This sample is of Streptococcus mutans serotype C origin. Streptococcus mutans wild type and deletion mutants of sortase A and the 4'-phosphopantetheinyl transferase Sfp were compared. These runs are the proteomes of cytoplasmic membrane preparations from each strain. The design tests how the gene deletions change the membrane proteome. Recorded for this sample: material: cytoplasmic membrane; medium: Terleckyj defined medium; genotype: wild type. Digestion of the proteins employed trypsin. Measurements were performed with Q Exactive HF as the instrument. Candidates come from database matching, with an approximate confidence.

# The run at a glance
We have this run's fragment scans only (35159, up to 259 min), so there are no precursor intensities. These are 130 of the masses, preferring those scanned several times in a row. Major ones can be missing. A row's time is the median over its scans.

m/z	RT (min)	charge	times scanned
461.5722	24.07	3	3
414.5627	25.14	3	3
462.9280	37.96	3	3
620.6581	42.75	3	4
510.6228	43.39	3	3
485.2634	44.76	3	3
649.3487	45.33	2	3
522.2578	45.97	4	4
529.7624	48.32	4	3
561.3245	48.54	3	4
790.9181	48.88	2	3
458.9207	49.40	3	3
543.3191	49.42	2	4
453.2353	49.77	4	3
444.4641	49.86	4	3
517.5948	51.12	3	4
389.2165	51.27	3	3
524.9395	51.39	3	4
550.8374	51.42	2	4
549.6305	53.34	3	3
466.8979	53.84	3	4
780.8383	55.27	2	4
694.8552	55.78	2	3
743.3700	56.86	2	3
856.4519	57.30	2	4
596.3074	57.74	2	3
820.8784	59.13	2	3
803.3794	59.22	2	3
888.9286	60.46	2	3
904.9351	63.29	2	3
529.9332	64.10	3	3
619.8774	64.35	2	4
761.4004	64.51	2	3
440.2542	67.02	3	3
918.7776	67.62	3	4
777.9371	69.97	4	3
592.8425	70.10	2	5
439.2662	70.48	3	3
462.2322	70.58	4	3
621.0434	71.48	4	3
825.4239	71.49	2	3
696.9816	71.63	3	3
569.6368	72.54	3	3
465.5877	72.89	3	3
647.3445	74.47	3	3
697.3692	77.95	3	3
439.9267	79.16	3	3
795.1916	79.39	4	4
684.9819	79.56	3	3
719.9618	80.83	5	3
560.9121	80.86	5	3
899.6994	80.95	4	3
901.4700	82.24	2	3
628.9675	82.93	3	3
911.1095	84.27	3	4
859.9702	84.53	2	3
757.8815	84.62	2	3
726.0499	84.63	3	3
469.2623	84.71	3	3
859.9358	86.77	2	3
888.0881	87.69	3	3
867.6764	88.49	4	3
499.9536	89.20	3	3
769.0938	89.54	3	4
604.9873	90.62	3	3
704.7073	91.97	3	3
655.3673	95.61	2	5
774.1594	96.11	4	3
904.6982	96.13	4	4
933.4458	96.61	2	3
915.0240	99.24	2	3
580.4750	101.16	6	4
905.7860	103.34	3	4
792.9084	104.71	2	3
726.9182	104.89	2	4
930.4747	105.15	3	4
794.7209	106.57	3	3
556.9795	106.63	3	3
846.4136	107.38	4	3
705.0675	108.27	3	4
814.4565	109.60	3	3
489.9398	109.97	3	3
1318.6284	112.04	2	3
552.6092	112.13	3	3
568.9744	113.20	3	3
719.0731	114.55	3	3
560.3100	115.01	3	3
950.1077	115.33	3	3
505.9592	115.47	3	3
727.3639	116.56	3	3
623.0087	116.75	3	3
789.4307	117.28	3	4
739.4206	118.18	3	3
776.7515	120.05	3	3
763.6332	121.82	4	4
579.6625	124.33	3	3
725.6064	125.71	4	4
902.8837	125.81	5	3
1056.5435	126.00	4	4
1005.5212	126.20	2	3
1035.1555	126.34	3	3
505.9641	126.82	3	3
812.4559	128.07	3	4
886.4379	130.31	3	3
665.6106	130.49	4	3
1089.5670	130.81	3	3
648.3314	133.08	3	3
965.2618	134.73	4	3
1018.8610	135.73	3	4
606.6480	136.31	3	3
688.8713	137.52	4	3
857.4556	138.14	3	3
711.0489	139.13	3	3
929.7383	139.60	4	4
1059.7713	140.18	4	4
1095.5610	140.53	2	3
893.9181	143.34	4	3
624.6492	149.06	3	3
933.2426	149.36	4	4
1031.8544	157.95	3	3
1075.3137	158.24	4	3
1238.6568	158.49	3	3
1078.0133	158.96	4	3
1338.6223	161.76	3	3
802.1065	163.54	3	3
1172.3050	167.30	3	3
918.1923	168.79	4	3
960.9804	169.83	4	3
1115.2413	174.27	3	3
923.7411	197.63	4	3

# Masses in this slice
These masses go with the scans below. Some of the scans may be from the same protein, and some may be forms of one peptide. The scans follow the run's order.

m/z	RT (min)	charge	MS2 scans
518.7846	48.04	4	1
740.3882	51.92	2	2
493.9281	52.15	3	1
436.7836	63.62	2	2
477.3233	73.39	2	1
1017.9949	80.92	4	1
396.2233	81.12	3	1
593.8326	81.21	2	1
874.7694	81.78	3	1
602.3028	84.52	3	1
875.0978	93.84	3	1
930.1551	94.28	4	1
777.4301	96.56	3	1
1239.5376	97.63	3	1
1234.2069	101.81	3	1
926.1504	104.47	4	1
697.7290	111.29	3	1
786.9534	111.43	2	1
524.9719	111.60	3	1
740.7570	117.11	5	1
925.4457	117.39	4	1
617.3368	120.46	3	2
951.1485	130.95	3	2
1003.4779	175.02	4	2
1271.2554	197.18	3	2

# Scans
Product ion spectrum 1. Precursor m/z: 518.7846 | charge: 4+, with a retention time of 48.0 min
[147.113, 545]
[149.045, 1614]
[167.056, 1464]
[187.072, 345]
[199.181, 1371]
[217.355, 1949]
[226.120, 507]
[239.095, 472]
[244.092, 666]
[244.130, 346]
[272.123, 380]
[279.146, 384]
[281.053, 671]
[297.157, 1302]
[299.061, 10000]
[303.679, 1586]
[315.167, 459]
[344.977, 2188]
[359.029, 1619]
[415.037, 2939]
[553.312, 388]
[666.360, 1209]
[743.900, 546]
Peptide: ADGVIIATPEHNHTITAALK, probability 90%
Peak annotations: 147.11 [y1]; 553.31 [y10(2+)]; 666.36 [y12(2+)]; 187.07 [b2]; 244.09 [b3]

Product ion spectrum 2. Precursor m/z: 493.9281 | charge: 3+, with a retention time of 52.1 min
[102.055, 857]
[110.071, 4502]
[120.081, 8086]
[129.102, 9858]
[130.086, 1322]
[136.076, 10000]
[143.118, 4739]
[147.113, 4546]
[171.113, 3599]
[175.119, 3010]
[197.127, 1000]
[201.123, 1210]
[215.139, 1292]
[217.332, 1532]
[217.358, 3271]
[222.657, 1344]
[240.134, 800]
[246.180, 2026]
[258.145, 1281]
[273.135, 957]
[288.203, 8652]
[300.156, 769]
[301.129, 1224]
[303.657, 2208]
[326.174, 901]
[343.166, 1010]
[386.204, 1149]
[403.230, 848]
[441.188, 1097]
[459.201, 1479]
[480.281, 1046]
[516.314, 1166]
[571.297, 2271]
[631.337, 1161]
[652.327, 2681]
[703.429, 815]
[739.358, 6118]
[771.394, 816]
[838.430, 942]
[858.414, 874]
Peptide: VAEITGAVSGDAYVK, probability 99%
Peak annotations: 147.11 [y1]; 246.18 [y2]; 480.28 [y4]; 652.33 [y6]; 739.36 [y7]; 838.43 [y8]; 171.11 [b2]; 300.16 [b3]; 571.30 [b6]; 129.10 [y1-H2O]; 130.09 [y1-NH3]; 143.12 [a2]; 240.13 [internal-AVS-H2O]; 258.15 [internal-AVS]; 102.06 [imm. E]; 136.08 [imm. Y]
Probably mixed in: HYSAFSGTDLDIR (3+), giving 175.12 [y1]; 288.20 [y2]; 301.13 [b2]; 403.23 [y3]; 459.20 [b4]; 516.31 [y4]; 631.34 [y5]

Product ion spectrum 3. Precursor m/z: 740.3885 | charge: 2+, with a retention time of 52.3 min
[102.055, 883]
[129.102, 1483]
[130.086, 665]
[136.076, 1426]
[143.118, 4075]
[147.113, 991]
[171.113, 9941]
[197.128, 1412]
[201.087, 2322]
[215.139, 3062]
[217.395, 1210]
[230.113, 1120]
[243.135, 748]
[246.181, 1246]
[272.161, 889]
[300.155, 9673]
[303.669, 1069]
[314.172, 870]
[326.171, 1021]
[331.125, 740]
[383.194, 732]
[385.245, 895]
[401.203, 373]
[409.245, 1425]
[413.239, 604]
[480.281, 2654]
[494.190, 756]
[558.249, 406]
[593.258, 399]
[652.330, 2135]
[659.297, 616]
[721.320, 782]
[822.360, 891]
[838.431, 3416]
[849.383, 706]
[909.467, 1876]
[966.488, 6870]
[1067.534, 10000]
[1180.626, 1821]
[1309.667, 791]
Same neutral mass as scan 2, in a different charge state and at about the same time. The peaks in common include that scan's b2, b3, y1, y2, y4, y6 and y8.
Peptide: VAEITGAVSGDAYVK, probability 99%
Peak annotations: 147.11 [y1]; 246.18 [y2]; 409.25 [y3]; 480.28 [y4]; 652.33 [y6]; 838.43 [y8]; 909.47 [y9]; 966.49 [y10]; 1067.53 [y11]; 1180.63 [y12]; 1309.67 [y13]; 171.11 [b2]; 300.16 [b3]; 413.24 [b4]; 129.10 [y1-H2O]; 130.09 [y1-NH3]; 143.12 [a2]; 272.16 [a3]; 385.25 [a4]; 197.13 [internal-IT-H2O]; 201.09 [internal-AE]; 215.14 [internal-IT]; 230.11 [internal-TGA]; 243.14 [internal-EI]; 314.17 [internal-AEI]; 331.13 [internal-SGDA]; 401.20 [internal-EITG]; 102.06 [imm. E]; 136.08 [imm. Y]

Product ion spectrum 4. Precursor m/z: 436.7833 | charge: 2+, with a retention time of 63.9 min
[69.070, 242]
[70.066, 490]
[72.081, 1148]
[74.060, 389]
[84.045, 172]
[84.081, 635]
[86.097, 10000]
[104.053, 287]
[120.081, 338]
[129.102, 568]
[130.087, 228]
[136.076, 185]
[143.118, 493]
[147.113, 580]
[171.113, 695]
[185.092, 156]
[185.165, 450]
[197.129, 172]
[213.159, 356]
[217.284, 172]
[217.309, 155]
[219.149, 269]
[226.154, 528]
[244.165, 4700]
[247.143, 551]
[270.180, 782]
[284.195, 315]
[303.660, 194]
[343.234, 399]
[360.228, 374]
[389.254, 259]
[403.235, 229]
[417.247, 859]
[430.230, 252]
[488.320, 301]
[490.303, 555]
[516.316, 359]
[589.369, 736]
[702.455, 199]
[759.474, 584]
Peptide: LGIVFVPK, probability 99%
Peak annotations: 147.11 [y1]; 244.17 [y2]; 343.23 [y3]; 490.30 [y4]; 589.37 [y5]; 702.46 [y6]; 759.47 [y7]; 171.11 [b2]; 284.20 [b3]; 129.10 [y1-H2O]; 130.09 [y1-NH3]; 226.15 [y2-H2O]; 143.12 [a2]; 185.17 [internal-IV-CO]; 197.13 [internal-VP]; 213.16 [internal-IV]; 219.15 [internal-VF-CO]; 247.14 [internal-VF]; 270.18 [internal-GIV]; 360.23 [internal-IVF]; 417.25 [internal-GIVF]; 70.07 [imm. P]; 72.08 [imm. V]; 84.08 [imm. K-NH3]; 86.10 [imm. L/I]; 120.08 [imm. F]

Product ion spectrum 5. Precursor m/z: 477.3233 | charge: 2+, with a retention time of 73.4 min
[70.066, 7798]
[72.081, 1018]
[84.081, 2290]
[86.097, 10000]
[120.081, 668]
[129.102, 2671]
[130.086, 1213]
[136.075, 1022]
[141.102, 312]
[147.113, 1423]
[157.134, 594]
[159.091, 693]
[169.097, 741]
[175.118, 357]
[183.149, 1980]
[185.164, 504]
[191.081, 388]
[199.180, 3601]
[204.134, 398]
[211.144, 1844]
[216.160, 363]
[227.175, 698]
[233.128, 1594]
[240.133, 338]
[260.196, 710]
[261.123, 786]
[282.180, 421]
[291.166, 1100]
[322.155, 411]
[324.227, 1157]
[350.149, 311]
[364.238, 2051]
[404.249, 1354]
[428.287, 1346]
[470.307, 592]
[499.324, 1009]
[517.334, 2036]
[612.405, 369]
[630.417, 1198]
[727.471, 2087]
Peptide: LIPLILSGK, probability 99%
Peak annotations: 147.11 [y1]; 204.13 [y2]; 291.17 [y3]; 404.25 [y4]; 517.33 [y5]; 630.42 [y6]; 727.47 [y7]; 364.24 [y7(2+)]; 227.18 [b2]; 324.23 [b3]; 129.10 [y1-H2O]; 130.09 [y1-NH3]; 499.32 [y5-H2O]; 612.41 [y6-H2O]; 199.18 [a2]; 183.15 [internal-IP-CO]; 211.14 [internal-IP]; 70.07 [imm. P]; 84.08 [imm. K-NH3]; 86.10 [imm. L/I]

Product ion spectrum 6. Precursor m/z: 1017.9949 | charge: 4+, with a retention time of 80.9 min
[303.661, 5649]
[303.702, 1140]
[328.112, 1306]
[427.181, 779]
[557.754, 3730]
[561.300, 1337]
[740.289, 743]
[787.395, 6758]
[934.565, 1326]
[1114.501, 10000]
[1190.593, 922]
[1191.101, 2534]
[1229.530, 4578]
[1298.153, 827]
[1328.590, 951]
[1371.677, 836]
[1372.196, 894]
Peptide: LQKPKPIEPEDLDC[Carbamidomethyl]NHPIATTITEVDPDDPEWVEK, probability 60%
Peak annotations: 561.30 [y4]; 787.40 [y6]; 1114.50 [y9]; 557.75 [y9(2+)]; 1229.53 [y10]; 1328.59 [y11]; 934.57 [b8]; 1190.59 [b21-H2O(2+)]; 1298.15 [b23-NH3(2+)]; 328.11 [internal-DPD]; 427.18 [internal-VDPD]; 740.29 [internal-PDDPEW]; 1191.10 [b21-H2O(2+) isotope]

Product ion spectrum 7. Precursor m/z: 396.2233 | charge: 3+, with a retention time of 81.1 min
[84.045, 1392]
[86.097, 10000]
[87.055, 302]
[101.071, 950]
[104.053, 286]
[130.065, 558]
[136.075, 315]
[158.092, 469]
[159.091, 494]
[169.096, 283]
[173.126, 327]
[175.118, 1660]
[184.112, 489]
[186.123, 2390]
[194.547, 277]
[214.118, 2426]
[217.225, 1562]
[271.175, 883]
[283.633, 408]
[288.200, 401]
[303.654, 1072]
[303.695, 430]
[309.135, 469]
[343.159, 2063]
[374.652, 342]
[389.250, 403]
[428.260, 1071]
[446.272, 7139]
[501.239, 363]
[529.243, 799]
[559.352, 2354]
Peptide: NVEWVIGTLR, probability 99%
Peak annotations: 175.12 [y1]; 288.20 [y2]; 389.25 [y3]; 446.27 [y4]; 559.35 [y5]; 214.12 [b2]; 343.16 [b3]; 529.24 [b4]; 158.09 [y1-NH3]; 271.18 [y2-NH3]; 428.26 [y4-H2O]; 87.06 [a1]; 186.12 [a2]; 84.05 [imm. E-H2O]; 86.10 [imm. L/I]; 159.09 [imm. W]

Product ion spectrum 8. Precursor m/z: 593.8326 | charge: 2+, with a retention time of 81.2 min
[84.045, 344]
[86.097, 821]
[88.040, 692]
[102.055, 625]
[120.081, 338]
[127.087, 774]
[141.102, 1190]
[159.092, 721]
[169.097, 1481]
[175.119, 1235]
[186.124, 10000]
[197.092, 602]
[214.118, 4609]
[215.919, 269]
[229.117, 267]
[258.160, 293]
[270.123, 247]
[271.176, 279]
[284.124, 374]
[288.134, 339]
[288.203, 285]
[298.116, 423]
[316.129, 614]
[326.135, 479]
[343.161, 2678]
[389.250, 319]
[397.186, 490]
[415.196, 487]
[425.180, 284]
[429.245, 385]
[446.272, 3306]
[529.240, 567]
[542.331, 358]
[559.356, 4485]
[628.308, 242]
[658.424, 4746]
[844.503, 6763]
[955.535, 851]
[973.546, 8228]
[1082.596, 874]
Same neutral mass as scan 7, in a different charge state and at about the same time. The peaks in common include scan 7's b2, b3, b4, y1, y2, y3, y4 and y5.
Peptide: NVEWVIGTLR, probability 99%
Peak annotations: 175.12 [y1]; 288.20 [y2]; 389.25 [y3]; 446.27 [y4]; 559.36 [y5]; 658.42 [y6]; 844.50 [y7]; 973.55 [y8]; 214.12 [b2]; 343.16 [b3]; 529.24 [b4]; 628.31 [b5]; 271.18 [y2-NH3]; 429.25 [y4-NH3]; 542.33 [y5-NH3]; 955.54 [y8-H2O]; 197.09 [b2-NH3]; 326.14 [b3-NH3]; 186.12 [a2]; 229.12 [internal-VE]; 288.13 [internal-EW-CO]; 298.12 [internal-EW-H2O]; 316.13 [internal-EW]; 397.19 [internal-VEW-H2O]; 415.20 [internal-VEW]; 84.05 [imm. E-H2O]; 86.10 [imm. L/I]; 102.06 [imm. E]; 159.09 [imm. W]

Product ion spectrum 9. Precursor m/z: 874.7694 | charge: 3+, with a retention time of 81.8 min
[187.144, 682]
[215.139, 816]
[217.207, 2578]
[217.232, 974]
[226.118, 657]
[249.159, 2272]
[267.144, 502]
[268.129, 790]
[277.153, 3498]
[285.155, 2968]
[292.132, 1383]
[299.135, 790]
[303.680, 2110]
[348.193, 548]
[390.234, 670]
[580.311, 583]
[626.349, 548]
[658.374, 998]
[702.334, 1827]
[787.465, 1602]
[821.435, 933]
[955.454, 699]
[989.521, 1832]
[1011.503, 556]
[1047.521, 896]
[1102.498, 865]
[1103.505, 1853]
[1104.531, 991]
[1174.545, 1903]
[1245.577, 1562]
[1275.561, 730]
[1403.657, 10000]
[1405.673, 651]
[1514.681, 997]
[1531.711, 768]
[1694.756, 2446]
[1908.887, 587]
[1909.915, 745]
Peptide: NGLSGTAITLYQPSDDSDIRELEK, probability 90%
Peak annotations: 787.47 [y6]; 989.52 [y8]; 1104.53 [y9]; 1403.66 [y12]; 702.33 [y12(2+)]; 1531.71 [y13]; 1694.76 [y14]; 1908.89 [y16]; 1011.50 [y17(2+)]; 285.16 [b3]; 1514.68 [y13-NH3]; 267.14 [b3-H2O]; 268.13 [b3-NH3]; 187.14 [internal-IT-CO]; 215.14 [internal-IT]; 226.12 [internal-QP]; 249.16 [internal-LY-CO]; 277.15 [internal-LY]

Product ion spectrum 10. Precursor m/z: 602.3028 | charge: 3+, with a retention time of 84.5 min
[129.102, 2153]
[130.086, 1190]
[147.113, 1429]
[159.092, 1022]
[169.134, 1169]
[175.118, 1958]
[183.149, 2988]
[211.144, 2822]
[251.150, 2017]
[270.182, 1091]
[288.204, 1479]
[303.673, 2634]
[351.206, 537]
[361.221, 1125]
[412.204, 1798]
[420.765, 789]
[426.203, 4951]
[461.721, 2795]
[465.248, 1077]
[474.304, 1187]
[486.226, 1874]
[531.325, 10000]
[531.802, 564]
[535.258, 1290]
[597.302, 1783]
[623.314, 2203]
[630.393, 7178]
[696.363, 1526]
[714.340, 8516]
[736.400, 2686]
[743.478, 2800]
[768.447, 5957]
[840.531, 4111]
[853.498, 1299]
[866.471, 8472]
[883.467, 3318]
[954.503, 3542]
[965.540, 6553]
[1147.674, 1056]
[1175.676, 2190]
Peptide: DRVDDLHAFLSANGFK, probability 99%
Peak annotations: 147.11 [y1]; 351.21 [y3]; 465.25 [y4]; 623.31 [y6]; 736.40 [y7]; 883.47 [y8]; 954.50 [y9]; 486.23 [b4]; 714.34 [b6]; 426.20 [b7(2+)]; 461.72 [b8(2+)]; 535.26 [b9(2+)]; 129.10 [y1-H2O]; 130.09 [y1-NH3]
Probably mixed in: VGLPVREDVPLVGIVSR (3+), giving 175.12 [y1]; 270.18 [b3]; 361.22 [y3]; 474.30 [y4]; 531.33 [y5]; 630.39 [y6]; 743.48 [y7]; 840.53 [y8]; 866.47 [b8]; 965.54 [b9]; 1175.68 [b11]

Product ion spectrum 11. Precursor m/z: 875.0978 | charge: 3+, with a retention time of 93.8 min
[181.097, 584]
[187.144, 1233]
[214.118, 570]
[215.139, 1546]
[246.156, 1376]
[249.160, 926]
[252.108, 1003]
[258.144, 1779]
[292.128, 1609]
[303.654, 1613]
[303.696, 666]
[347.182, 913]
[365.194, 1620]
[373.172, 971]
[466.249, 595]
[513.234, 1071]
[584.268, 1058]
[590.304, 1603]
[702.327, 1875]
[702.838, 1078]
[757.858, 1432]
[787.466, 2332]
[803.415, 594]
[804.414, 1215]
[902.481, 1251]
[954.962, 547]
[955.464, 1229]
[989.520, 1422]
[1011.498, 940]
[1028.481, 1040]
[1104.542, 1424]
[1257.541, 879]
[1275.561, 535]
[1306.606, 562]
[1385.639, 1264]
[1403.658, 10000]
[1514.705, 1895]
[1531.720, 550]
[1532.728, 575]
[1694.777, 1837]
Against scan 9, the neutral mass is about 0.99 Da heavier. Recurring here: that scan's y6, y8, y9, y12, y12(2+), y13, y14 and y17(2+).
Peptide: N[Deamidated]GLSGTAITLYQPSDDSDIRELEK, probability 85%
Peak annotations: 787.47 [y6]; 902.48 [y7]; 989.52 [y8]; 1104.54 [y9]; 1306.61 [y11]; 1403.66 [y12]; 702.33 [y12(2+)]; 1531.72 [y13]; 1694.78 [y14]; 954.96 [y16(2+)]; 1011.50 [y17(2+)]; 373.17 [b4]; 1385.64 [y12-H2O]; 1514.71 [y13-NH3]; 757.86 [y13-NH3(2+)]; 513.23 [b6-H2O]; 584.27 [b7-H2O]; 258.14 [a3]; 187.14 [internal-IT-CO]; 215.14 [internal-IT]; 292.13 [internal-YQ]; 955.46 [y16(2+) isotope]; 1532.73 [y13 isotope]

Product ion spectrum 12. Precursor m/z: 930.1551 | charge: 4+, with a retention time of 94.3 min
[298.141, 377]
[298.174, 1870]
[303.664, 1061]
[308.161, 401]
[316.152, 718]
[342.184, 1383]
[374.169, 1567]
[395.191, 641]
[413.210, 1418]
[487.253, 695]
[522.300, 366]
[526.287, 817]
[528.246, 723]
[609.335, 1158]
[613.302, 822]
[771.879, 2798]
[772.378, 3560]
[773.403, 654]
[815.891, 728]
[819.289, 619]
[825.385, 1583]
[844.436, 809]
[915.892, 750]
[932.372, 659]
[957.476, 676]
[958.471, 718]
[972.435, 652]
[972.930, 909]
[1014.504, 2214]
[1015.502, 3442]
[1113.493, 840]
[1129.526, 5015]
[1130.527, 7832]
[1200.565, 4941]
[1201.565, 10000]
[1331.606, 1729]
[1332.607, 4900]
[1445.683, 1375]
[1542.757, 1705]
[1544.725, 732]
Peptide: AM[Oxidation]PFELTYADDNNQFLYYNNAHQDPDTMYAK selected as M+1, probability 55%
Peak annotations: 613.30 [y5]; 825.39 [y7]; 915.89 [y15(2+)]; 972.44 [y16(2+)]; 528.25 [b5-CH4SO]; 972.93 [y16(2+) isotope]

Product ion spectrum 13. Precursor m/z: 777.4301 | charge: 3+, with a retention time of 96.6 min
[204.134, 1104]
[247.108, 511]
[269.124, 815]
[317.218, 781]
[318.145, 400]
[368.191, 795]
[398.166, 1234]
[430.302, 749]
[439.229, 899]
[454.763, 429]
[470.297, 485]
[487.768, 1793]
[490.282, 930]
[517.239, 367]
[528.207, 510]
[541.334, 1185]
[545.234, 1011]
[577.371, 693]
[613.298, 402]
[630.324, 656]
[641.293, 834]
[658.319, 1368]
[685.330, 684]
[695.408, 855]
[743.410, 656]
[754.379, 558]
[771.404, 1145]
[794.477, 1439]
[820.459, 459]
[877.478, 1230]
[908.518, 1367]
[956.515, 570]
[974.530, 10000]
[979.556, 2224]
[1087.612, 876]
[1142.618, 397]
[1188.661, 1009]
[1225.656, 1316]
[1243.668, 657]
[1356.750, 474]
Peptide: KILDAPGVNAYTLPGNEFLLGK, probability 99%
Peak annotations: 204.13 [y2]; 317.22 [y3]; 430.30 [y4]; 577.37 [y5]; 820.46 [y7]; 877.48 [y8]; 974.53 [y9]; 487.77 [y9(2+)]; 1087.61 [y10]; 1188.66 [y11]; 470.30 [b4]; 541.33 [b5]; 695.41 [b7]; 794.48 [b8]; 908.52 [b9]; 454.76 [b9(2+)]; 979.56 [b10]; 490.28 [b10(2+)]; 1142.62 [b11]; 1243.67 [b12]; 1356.75 [b13]; 956.52 [y9-H2O]; 1225.66 [b12-H2O]; 269.12 [internal-PGN]; 368.19 [internal-PGVN]; 398.17 [internal-PGNE]; 439.23 [internal-PGVNA]; 545.23 [internal-PGNEF]; 658.32 [internal-PGNEFL]

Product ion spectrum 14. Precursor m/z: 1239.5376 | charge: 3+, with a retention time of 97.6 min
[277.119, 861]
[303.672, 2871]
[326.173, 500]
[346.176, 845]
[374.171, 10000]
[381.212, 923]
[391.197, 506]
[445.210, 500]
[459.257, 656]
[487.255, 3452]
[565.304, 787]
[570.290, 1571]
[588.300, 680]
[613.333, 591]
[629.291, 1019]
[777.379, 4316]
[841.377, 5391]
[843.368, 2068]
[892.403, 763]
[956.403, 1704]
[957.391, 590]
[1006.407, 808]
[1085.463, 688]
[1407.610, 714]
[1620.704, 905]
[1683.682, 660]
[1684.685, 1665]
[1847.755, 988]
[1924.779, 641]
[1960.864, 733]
Peptide: AMPFELTYADDNNQFLYYNNAHQDPDTM[Oxidation]YAK, probability 60%
Peak annotations: 381.21 [y3]; 629.29 [y5]; 841.38 [y7]; 956.40 [y8]; 1683.68 [y14]; 777.38 [y7-CH4SO]; 892.40 [y8-CH4SO]; 374.17 [internal-PFE]; 487.26 [internal-PFEL]; 588.30 [internal-PFELT]

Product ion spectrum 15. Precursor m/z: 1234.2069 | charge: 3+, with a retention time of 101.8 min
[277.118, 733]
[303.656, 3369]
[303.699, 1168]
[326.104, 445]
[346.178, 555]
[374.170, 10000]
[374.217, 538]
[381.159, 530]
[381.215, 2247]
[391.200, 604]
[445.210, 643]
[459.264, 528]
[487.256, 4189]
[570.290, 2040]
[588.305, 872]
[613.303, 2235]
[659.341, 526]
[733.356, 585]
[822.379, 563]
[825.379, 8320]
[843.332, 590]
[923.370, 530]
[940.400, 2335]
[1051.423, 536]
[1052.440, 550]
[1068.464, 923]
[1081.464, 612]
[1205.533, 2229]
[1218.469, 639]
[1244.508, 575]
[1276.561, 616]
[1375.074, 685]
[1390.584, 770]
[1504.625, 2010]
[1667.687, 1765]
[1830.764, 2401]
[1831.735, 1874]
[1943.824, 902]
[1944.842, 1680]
Peptide: AMPFELTYADDNNQFLYYNNAHQDPDTMYAK, probability 90%
Peak annotations: 381.22 [y3]; 613.30 [y5]; 825.38 [y7]; 940.40 [y8]; 1068.46 [y9]; 1205.53 [y10]; 1276.56 [y11]; 1390.58 [y12]; 1504.63 [y13]; 1667.69 [y14]; 1830.76 [y15]; 1943.82 [y16]; 923.37 [y8-NH3]; 1051.42 [y9-NH3]; 277.12 [internal-FE]; 374.17 [internal-PFE]; 487.26 [internal-PFEL]; 1944.84 [y16 isotope]

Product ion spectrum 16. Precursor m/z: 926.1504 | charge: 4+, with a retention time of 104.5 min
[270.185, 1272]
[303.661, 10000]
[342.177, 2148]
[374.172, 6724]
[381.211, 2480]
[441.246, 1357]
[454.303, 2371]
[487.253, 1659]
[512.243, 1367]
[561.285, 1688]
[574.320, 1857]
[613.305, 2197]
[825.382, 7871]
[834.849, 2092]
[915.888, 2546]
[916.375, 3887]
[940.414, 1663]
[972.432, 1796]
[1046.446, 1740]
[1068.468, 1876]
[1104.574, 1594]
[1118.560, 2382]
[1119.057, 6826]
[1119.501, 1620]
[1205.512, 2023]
Peptide: AMPFELTYADDNNQFLYYN[Deamidated]NAHQDPDTMYAK, probability 35%; or AMPFELTYADDNNQFLYYNN[Deamidated]AHQDPDTMYAK, probability 30%; or AMPFELTYADDN[Deamidated]NQFLYYNNAHQDPDTMYAK, probability 10%; or AMPFELTYADDNN[Deamidated]QFLYYNNAHQDPDTMYAK, probability 10%
Positional isomers that this scan does not fully resolve.
Peak annotations, assuming the first: 381.21 [y3]; 613.31 [y5]; 825.38 [y7]; 940.41 [y8]; 1068.47 [y9]; 1205.51 [y10]; 834.85 [y14(2+)]; 916.38 [y15(2+)]; 1046.45 [y17(2+)]; 374.17 [internal-PFE]; 487.25 [internal-PFEL]

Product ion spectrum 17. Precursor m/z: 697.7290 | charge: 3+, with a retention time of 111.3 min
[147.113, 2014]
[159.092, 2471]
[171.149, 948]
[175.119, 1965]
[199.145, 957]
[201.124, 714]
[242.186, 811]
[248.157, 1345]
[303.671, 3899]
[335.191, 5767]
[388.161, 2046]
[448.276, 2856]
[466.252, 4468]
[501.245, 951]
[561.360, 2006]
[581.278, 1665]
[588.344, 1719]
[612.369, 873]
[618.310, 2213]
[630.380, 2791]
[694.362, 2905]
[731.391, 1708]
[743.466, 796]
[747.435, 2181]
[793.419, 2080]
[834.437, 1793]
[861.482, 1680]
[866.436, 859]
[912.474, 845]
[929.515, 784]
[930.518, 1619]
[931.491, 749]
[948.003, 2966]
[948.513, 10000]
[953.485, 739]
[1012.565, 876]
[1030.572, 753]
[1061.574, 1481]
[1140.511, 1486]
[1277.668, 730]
Peptide: IKTSTVIADTISNWLISTK, probability 99%
Peak annotations: 147.11 [y1]; 248.16 [y2]; 335.19 [y3]; 448.28 [y4]; 561.36 [y5]; 747.44 [y6]; 861.48 [y7]; 948.51 [y8]; 1277.67 [y11]; 731.39 [y13(2+)]; 242.19 [b2]; 630.38 [b6]; 743.47 [b7]; 1030.57 [b10]; 159.09 [y3-H2O(2+)]; 931.49 [y8-NH3]; 466.25 [y8-NH3(2+)]; 612.37 [b6-H2O]; 1012.57 [b10-H2O]; 201.12 [internal-TV]; 388.16 [internal-SNW]; 501.25 [internal-ISNW]

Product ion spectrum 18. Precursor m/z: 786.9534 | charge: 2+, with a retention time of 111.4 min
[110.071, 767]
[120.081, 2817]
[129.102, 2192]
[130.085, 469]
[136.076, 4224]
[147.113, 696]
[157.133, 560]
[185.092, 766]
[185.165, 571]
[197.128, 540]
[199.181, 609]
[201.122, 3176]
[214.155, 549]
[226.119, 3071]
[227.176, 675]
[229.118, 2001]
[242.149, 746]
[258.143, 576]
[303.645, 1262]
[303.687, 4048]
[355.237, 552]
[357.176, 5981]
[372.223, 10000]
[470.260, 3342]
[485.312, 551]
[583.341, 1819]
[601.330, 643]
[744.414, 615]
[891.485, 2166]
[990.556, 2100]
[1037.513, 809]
Peptide: DIQLLVFSATIPQK, probability 99%
Peak annotations: 147.11 [y1]; 372.22 [y3]; 485.31 [y4]; 744.41 [y7]; 891.49 [y8]; 990.56 [y9]; 229.12 [b2]; 357.18 [b3]; 470.26 [b4]; 583.34 [b5]; 129.10 [y1-H2O]; 130.09 [y1-NH3]; 258.14 [y2-NH3]; 201.12 [a2]; 199.18 [internal-LL-CO]; 214.16 [internal-IQ-CO]; 226.12 [internal-PQ]; 227.18 [internal-LL]; 242.15 [internal-IQ]; 120.08 [imm. F]

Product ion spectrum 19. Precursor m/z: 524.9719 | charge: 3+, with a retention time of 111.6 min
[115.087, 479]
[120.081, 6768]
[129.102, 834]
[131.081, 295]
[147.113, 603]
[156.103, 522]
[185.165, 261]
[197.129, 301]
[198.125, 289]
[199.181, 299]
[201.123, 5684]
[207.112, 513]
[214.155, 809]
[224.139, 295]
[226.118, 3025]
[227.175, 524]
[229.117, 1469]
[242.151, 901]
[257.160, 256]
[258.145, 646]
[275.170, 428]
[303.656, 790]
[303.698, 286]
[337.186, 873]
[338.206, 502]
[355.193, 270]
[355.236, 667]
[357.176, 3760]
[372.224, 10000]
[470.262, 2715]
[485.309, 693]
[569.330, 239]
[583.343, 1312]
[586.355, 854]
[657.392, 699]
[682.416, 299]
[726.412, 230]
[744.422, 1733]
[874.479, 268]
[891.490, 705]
Same neutral mass as scan 18, at another charge and at about the same time. The peaks in common include that scan's b3, b4, b5, y1, y3, y4, y7 and y8.
Peptide: DIQLLVFSATIPQK, probability 99%
Peak annotations: 147.11 [y1]; 275.17 [y2]; 372.22 [y3]; 485.31 [y4]; 586.36 [y5]; 657.39 [y6]; 744.42 [y7]; 891.49 [y8]; 229.12 [b2]; 357.18 [b3]; 470.26 [b4]; 583.34 [b5]; 682.42 [b6]; 129.10 [y1-H2O]; 257.16 [y2-H2O]; 258.15 [y2-NH3]; 355.19 [y3-NH3]; 569.33 [y5-NH3]; 726.41 [y7-H2O]; 201.12 [a2]; 198.13 [internal-PQ-CO]; 199.18 [internal-LL-CO]; 214.16 [internal-IQ-CO]; 226.12 [internal-PQ]; 227.18 [internal-LL]; 242.15 [internal-IQ]; 355.24 [internal-IQL]; 120.08 [imm. F]

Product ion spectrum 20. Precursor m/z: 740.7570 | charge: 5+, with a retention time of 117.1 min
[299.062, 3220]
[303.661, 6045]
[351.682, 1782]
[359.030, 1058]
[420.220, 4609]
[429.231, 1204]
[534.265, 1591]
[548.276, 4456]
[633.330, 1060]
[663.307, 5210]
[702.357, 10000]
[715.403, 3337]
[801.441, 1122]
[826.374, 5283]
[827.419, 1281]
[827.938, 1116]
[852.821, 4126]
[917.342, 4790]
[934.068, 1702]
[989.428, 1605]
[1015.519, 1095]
Peptide: SVLEWLSC[Carbamidomethyl]EVHPFENKPVMIVGASYYDQGTSR selected as M+1, probability 50%; or SVLEWLSC[Carbamidomethyl]EVHPFEN[Deamidated]KPVMIVGASYYDQGTSR, probability 10%
The extra dalton could be deamidation or an isotope peak.
Peak annotations, assuming the first: 420.22 [y4]; 548.28 [y5]; 663.31 [y6]; 826.37 [y7]; 989.43 [y8]; 429.23 [b4]

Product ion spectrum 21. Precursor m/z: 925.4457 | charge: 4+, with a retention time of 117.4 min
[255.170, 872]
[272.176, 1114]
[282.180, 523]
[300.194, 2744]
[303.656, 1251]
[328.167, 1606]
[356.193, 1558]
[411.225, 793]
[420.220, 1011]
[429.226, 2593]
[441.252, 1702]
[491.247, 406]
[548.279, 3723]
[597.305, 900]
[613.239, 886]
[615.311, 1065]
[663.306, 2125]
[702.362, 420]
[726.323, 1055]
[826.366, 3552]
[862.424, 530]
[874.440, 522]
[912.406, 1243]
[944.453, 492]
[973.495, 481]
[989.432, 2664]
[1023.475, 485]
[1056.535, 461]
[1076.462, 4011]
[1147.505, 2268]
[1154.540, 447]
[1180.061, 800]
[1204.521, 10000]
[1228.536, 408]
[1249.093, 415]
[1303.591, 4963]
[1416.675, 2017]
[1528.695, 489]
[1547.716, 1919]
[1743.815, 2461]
Peptide: SVLEWLSC[Carbamidomethyl]EVHPFENKPVMIVGASYYDQGTSR, probability 90%
Peak annotations: 420.22 [y4]; 548.28 [y5]; 663.31 [y6]; 826.37 [y7]; 989.43 [y8]; 1076.46 [y9]; 1147.51 [y10]; 1204.52 [y11]; 1303.59 [y12]; 1416.68 [y13]; 1547.72 [y14]; 300.19 [b3]; 615.31 [b5]; 282.18 [b3-H2O]; 411.23 [b4-H2O]; 597.31 [b5-H2O]; 328.17 [internal-PVM]; 441.25 [internal-PVMI]

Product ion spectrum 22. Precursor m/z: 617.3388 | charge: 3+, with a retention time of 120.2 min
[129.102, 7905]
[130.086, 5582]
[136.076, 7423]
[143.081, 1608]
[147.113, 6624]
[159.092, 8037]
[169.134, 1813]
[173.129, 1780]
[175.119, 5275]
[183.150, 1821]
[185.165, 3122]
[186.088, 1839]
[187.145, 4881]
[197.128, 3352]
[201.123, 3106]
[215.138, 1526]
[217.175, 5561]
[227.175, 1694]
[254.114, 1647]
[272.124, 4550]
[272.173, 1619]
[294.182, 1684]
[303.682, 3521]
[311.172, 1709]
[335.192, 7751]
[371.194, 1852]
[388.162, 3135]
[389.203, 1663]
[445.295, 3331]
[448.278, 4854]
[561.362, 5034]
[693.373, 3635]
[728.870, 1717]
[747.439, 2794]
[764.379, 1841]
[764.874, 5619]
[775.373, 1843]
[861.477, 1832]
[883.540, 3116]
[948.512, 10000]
Against scan 17, the neutral mass is about 241.17 Da lighter. Shared peaks include scan 17's y1, y3, y4, y5, y6, y7 and y8. Shifted by that mass: that scan's b6 to 389.20 (b4 here).
Peptide: TSTVIADTISNWLISTK, probability 90%
Peak annotations: 147.11 [y1]; 335.19 [y3]; 448.28 [y4]; 561.36 [y5]; 747.44 [y6]; 861.48 [y7]; 948.51 [y8]; 389.20 [b4]; 129.10 [y1-H2O]; 130.09 [y1-NH3]; 159.09 [y3-H2O(2+)]; 272.12 [b3-H2O]; 371.19 [b4-H2O]; 173.13 [internal-TV-CO]; 187.15 [internal-TI-CO]; 197.13 [internal-TI-H2O]; 201.12 [internal-TV]; 215.14 [internal-TI]; 227.18 [internal-LI]; 388.16 [internal-SNW]

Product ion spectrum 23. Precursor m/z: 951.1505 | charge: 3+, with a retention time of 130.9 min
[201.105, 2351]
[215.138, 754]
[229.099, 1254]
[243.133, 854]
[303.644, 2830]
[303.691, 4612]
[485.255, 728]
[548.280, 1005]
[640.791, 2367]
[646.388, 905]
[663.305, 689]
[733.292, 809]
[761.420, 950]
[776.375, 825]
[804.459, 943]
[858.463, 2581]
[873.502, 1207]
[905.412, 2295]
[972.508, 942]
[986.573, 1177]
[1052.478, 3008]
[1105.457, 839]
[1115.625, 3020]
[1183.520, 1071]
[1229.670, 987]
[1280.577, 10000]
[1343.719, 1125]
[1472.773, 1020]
Peptide: LKFELELLEIDEVPMFNQDQSWK, probability 90%
Peak annotations: 548.28 [y4]; 663.31 [y5]; 905.41 [y7]; 1052.48 [y8]; 1183.52 [y9]; 1280.58 [y10]; 640.79 [y10(2+)]; 873.50 [b7]; 986.57 [b8]; 1115.63 [b9]; 1343.72 [b11]; 1472.77 [b12]; 201.11 [internal-PM-CO]; 215.14 [internal-EL-CO]; 229.10 [internal-PM]; 243.13 [internal-EL]; 485.26 [internal-ELEL]; 733.29 [internal-PMFNQD]

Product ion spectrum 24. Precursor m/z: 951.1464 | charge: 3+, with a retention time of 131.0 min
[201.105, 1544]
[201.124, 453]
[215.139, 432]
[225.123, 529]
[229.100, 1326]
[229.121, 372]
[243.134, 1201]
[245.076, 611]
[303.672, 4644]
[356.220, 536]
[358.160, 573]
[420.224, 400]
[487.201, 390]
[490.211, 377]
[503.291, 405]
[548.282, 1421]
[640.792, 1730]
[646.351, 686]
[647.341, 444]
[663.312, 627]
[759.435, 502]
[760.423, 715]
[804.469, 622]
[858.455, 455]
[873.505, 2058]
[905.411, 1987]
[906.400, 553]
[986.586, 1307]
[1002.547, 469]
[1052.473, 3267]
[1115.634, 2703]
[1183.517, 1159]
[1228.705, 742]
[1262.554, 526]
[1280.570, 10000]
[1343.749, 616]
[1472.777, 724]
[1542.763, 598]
The same precursor as scan 23 and at about the same time. The peaks in common include that scan's b12, y4, y5, y7, y8, y9, y10 and y10(2+).
Peptide: LKFELELLEIDEVPMFNQDQSWK, probability 99%
Peak annotations: 420.22 [y3]; 548.28 [y4]; 663.31 [y5]; 905.41 [y7]; 1052.47 [y8]; 1183.52 [y9]; 1280.57 [y10]; 640.79 [y10(2+)]; 760.42 [b6]; 873.51 [b7]; 986.59 [b8]; 1115.63 [b9]; 1228.71 [b10]; 1343.75 [b11]; 1472.78 [b12]; 1262.55 [y10-H2O]; 201.11 [internal-PM-CO]; 215.14 [internal-EL-CO]; 225.12 [internal-EL-H2O]; 229.10 [internal-PM]; 243.13 [internal-EL]; 245.08 [internal-DE]; 356.22 [internal-LEL]; 358.16 [internal-EID]; 487.20 [internal-EIDE]; 490.21 [internal-PMFN]

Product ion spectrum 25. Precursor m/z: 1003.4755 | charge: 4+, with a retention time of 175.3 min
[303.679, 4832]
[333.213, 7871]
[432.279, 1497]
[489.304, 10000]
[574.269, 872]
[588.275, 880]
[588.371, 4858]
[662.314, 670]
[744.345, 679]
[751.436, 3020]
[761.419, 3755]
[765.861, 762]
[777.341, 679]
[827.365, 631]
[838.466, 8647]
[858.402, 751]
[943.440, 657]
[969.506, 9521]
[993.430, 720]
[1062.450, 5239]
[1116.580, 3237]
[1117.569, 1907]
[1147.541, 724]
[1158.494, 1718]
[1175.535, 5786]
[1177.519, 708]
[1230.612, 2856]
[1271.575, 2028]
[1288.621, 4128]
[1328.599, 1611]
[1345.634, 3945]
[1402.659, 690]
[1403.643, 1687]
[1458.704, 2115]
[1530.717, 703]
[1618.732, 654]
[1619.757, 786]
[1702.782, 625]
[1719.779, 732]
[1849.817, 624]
Peptide: AKEAFDDNGNIINQGTVDFLETC[Carbamidomethyl]LDNFMSYVGVVSK, probability 99%
Peak annotations: 333.21 [y3]; 432.28 [y4]; 489.30 [y5]; 588.37 [y6]; 751.44 [y7]; 838.47 [y8]; 969.51 [y9]; 1116.58 [y10]; 1230.61 [y11]; 1345.63 [y12]; 662.31 [b6]; 777.34 [b7]; 1062.45 [b10]; 1175.54 [b11]; 588.28 [b11(2+)]; 1288.62 [b12]; 1402.66 [b13]; 1530.72 [b14]; 765.86 [b14(2+)]; 1702.78 [y15-NH3]; 1158.49 [b11-NH3]; 1271.58 [b12-NH3]; 943.44 [b18-NH3(2+)]; 1147.54 [a11]

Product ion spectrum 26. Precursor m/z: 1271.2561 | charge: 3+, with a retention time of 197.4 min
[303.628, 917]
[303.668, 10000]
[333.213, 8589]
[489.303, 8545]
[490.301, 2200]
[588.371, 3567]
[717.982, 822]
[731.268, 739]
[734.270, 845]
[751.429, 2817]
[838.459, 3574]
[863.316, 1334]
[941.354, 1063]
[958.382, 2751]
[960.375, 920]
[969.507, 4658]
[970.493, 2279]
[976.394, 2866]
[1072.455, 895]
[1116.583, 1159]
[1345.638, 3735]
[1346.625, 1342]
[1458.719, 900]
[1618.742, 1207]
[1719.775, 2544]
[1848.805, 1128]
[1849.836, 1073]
Relative to scan 25, this peptide measures about 199.13 Da lighter. Shared peaks include that scan's y3, y5, y6, y7, y8, y9, y10 and y12. Moved by the same mass: that scan's b10 to 863.32 (b8 here), b11 to 976.39 (b9 here).
Peptide: EAFDDNGNIINQGTVDFLETC[Carbamidomethyl]LDNFMSYVGVVSK, probability 90%
Peak annotations: 333.21 [y3]; 489.30 [y5]; 588.37 [y6]; 751.43 [y7]; 838.46 [y8]; 969.51 [y9]; 1116.58 [y10]; 1345.64 [y12]; 1458.72 [y13]; 1618.74 [y14]; 1719.78 [y15]; 1848.81 [y16]; 863.32 [b8]; 976.39 [b9]; 731.27 [b7-H2O]; 958.38 [b9-H2O]; 1072.46 [b10-NH3]

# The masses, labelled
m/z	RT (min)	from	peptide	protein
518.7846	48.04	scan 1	ADGVIIATPEHNHTITAALK	NAD(P)H-dependent oxidoreductase (A0AAX1K3Y3)
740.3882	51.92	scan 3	VAEITGAVSGDAYVK	NAD(P)H-dependent oxidoreductase (A0AAX1K3Y3)
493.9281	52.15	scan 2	VAEITGAVSGDAYVK	NAD(P)H-dependent oxidoreductase (A0AAX1K3Y3)
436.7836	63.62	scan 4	LGIVFVPK	cshB
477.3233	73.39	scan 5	LIPLILSGK	cshB
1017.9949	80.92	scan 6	LQKPKPIEPEDLDC[Carbamidomethyl]NHPIATTITEVDPDDPEWVEK (uncertain)	NAD(P)H-dependent oxidoreductase (A0AAX1K3Y3), if the peptide is right
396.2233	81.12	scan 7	NVEWVIGTLR	NAD(P)H-dependent oxidoreductase (A0AAX1K3Y3)
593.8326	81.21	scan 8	NVEWVIGTLR	NAD(P)H-dependent oxidoreductase (A0AAX1K3Y3)
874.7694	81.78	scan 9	NGLSGTAITLYQPSDDSDIRELEK	cshB
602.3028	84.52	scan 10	DRVDDLHAFLSANGFK	cshB
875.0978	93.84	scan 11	N[Deamidated]GLSGTAITLYQPSDDSDIRELEK	cshB
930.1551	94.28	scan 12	AM[Oxidation]PFELTYADDNNQFLYYNNAHQDPDTMYAK selected as M+1 (uncertain)	NAD(P)H-dependent oxidoreductase (A0AAX1K3Y3), if the peptide is right
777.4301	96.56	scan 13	KILDAPGVNAYTLPGNEFLLGK	NAD(P)H-dependent oxidoreductase (A0AAX1K3Y3)
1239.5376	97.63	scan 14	AMPFELTYADDNNQFLYYNNAHQDPDTM[Oxidation]YAK (uncertain)	NAD(P)H-dependent oxidoreductase (A0AAX1K3Y3), if the peptide is right
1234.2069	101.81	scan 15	AMPFELTYADDNNQFLYYNNAHQDPDTMYAK	NAD(P)H-dependent oxidoreductase (A0AAX1K3Y3)
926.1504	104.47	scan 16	AMPFELTYADDNNQFLYYN[Deamidated]NAHQDPDTMYAK (only a guess)	NAD(P)H-dependent oxidoreductase (A0AAX1K3Y3), if the peptide is right
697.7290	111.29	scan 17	IKTSTVIADTISNWLISTK	cshB
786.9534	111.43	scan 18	DIQLLVFSATIPQK	cshB
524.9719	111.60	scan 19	DIQLLVFSATIPQK	cshB
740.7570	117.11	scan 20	SVLEWLSC[Carbamidomethyl]EVHPFENKPVMIVGASYYDQGTSR selected as M+1 (only a guess)	NAD(P)H-dependent oxidoreductase (A0AAX1K3Y3), if the peptide is right
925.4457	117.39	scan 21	SVLEWLSC[Carbamidomethyl]EVHPFENKPVMIVGASYYDQGTSR	NAD(P)H-dependent oxidoreductase (A0AAX1K3Y3)
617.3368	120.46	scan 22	TSTVIADTISNWLISTK	cshB
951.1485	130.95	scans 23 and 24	LKFELELLEIDEVPMFNQDQSWK	NAD(P)H-dependent oxidoreductase (A0AAX1K3Y3)
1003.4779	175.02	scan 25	AKEAFDDNGNIINQGTVDFLETC[Carbamidomethyl]LDNFMSYVGVVSK	NAD(P)H-dependent oxidoreductase (A0AAX1K3Y3)
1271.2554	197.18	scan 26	EAFDDNGNIINQGTVDFLETC[Carbamidomethyl]LDNFMSYVGVVSK	NAD(P)H-dependent oxidoreductase (A0AAX1K3Y3)

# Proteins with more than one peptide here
- Scans 1, 2, 3, 7, 8, 13, 15, 21, 23, 24, 25 and 26: 9 peptides of NAD(P)H-dependent oxidoreductase (IGS65_002795, A0AAX1K3Y3). These scans cover residues 29-51, 66-117, 124-181, 217-231, 248-278 and 302-311 of its 418 residues. Scans 6, 12, 14, 16 and 20 may belong here too.
- Scans 4, 5, 9, 10, 11, 17, 18, 19 and 22: 7 peptides of DEAD-box ATP-dependent RNA helicase CshB (cshB, A0AAX1JZX5). These scans cover residues 31-39, 177-190, 207-225, 253-268 and 336-367 of its 447 residues.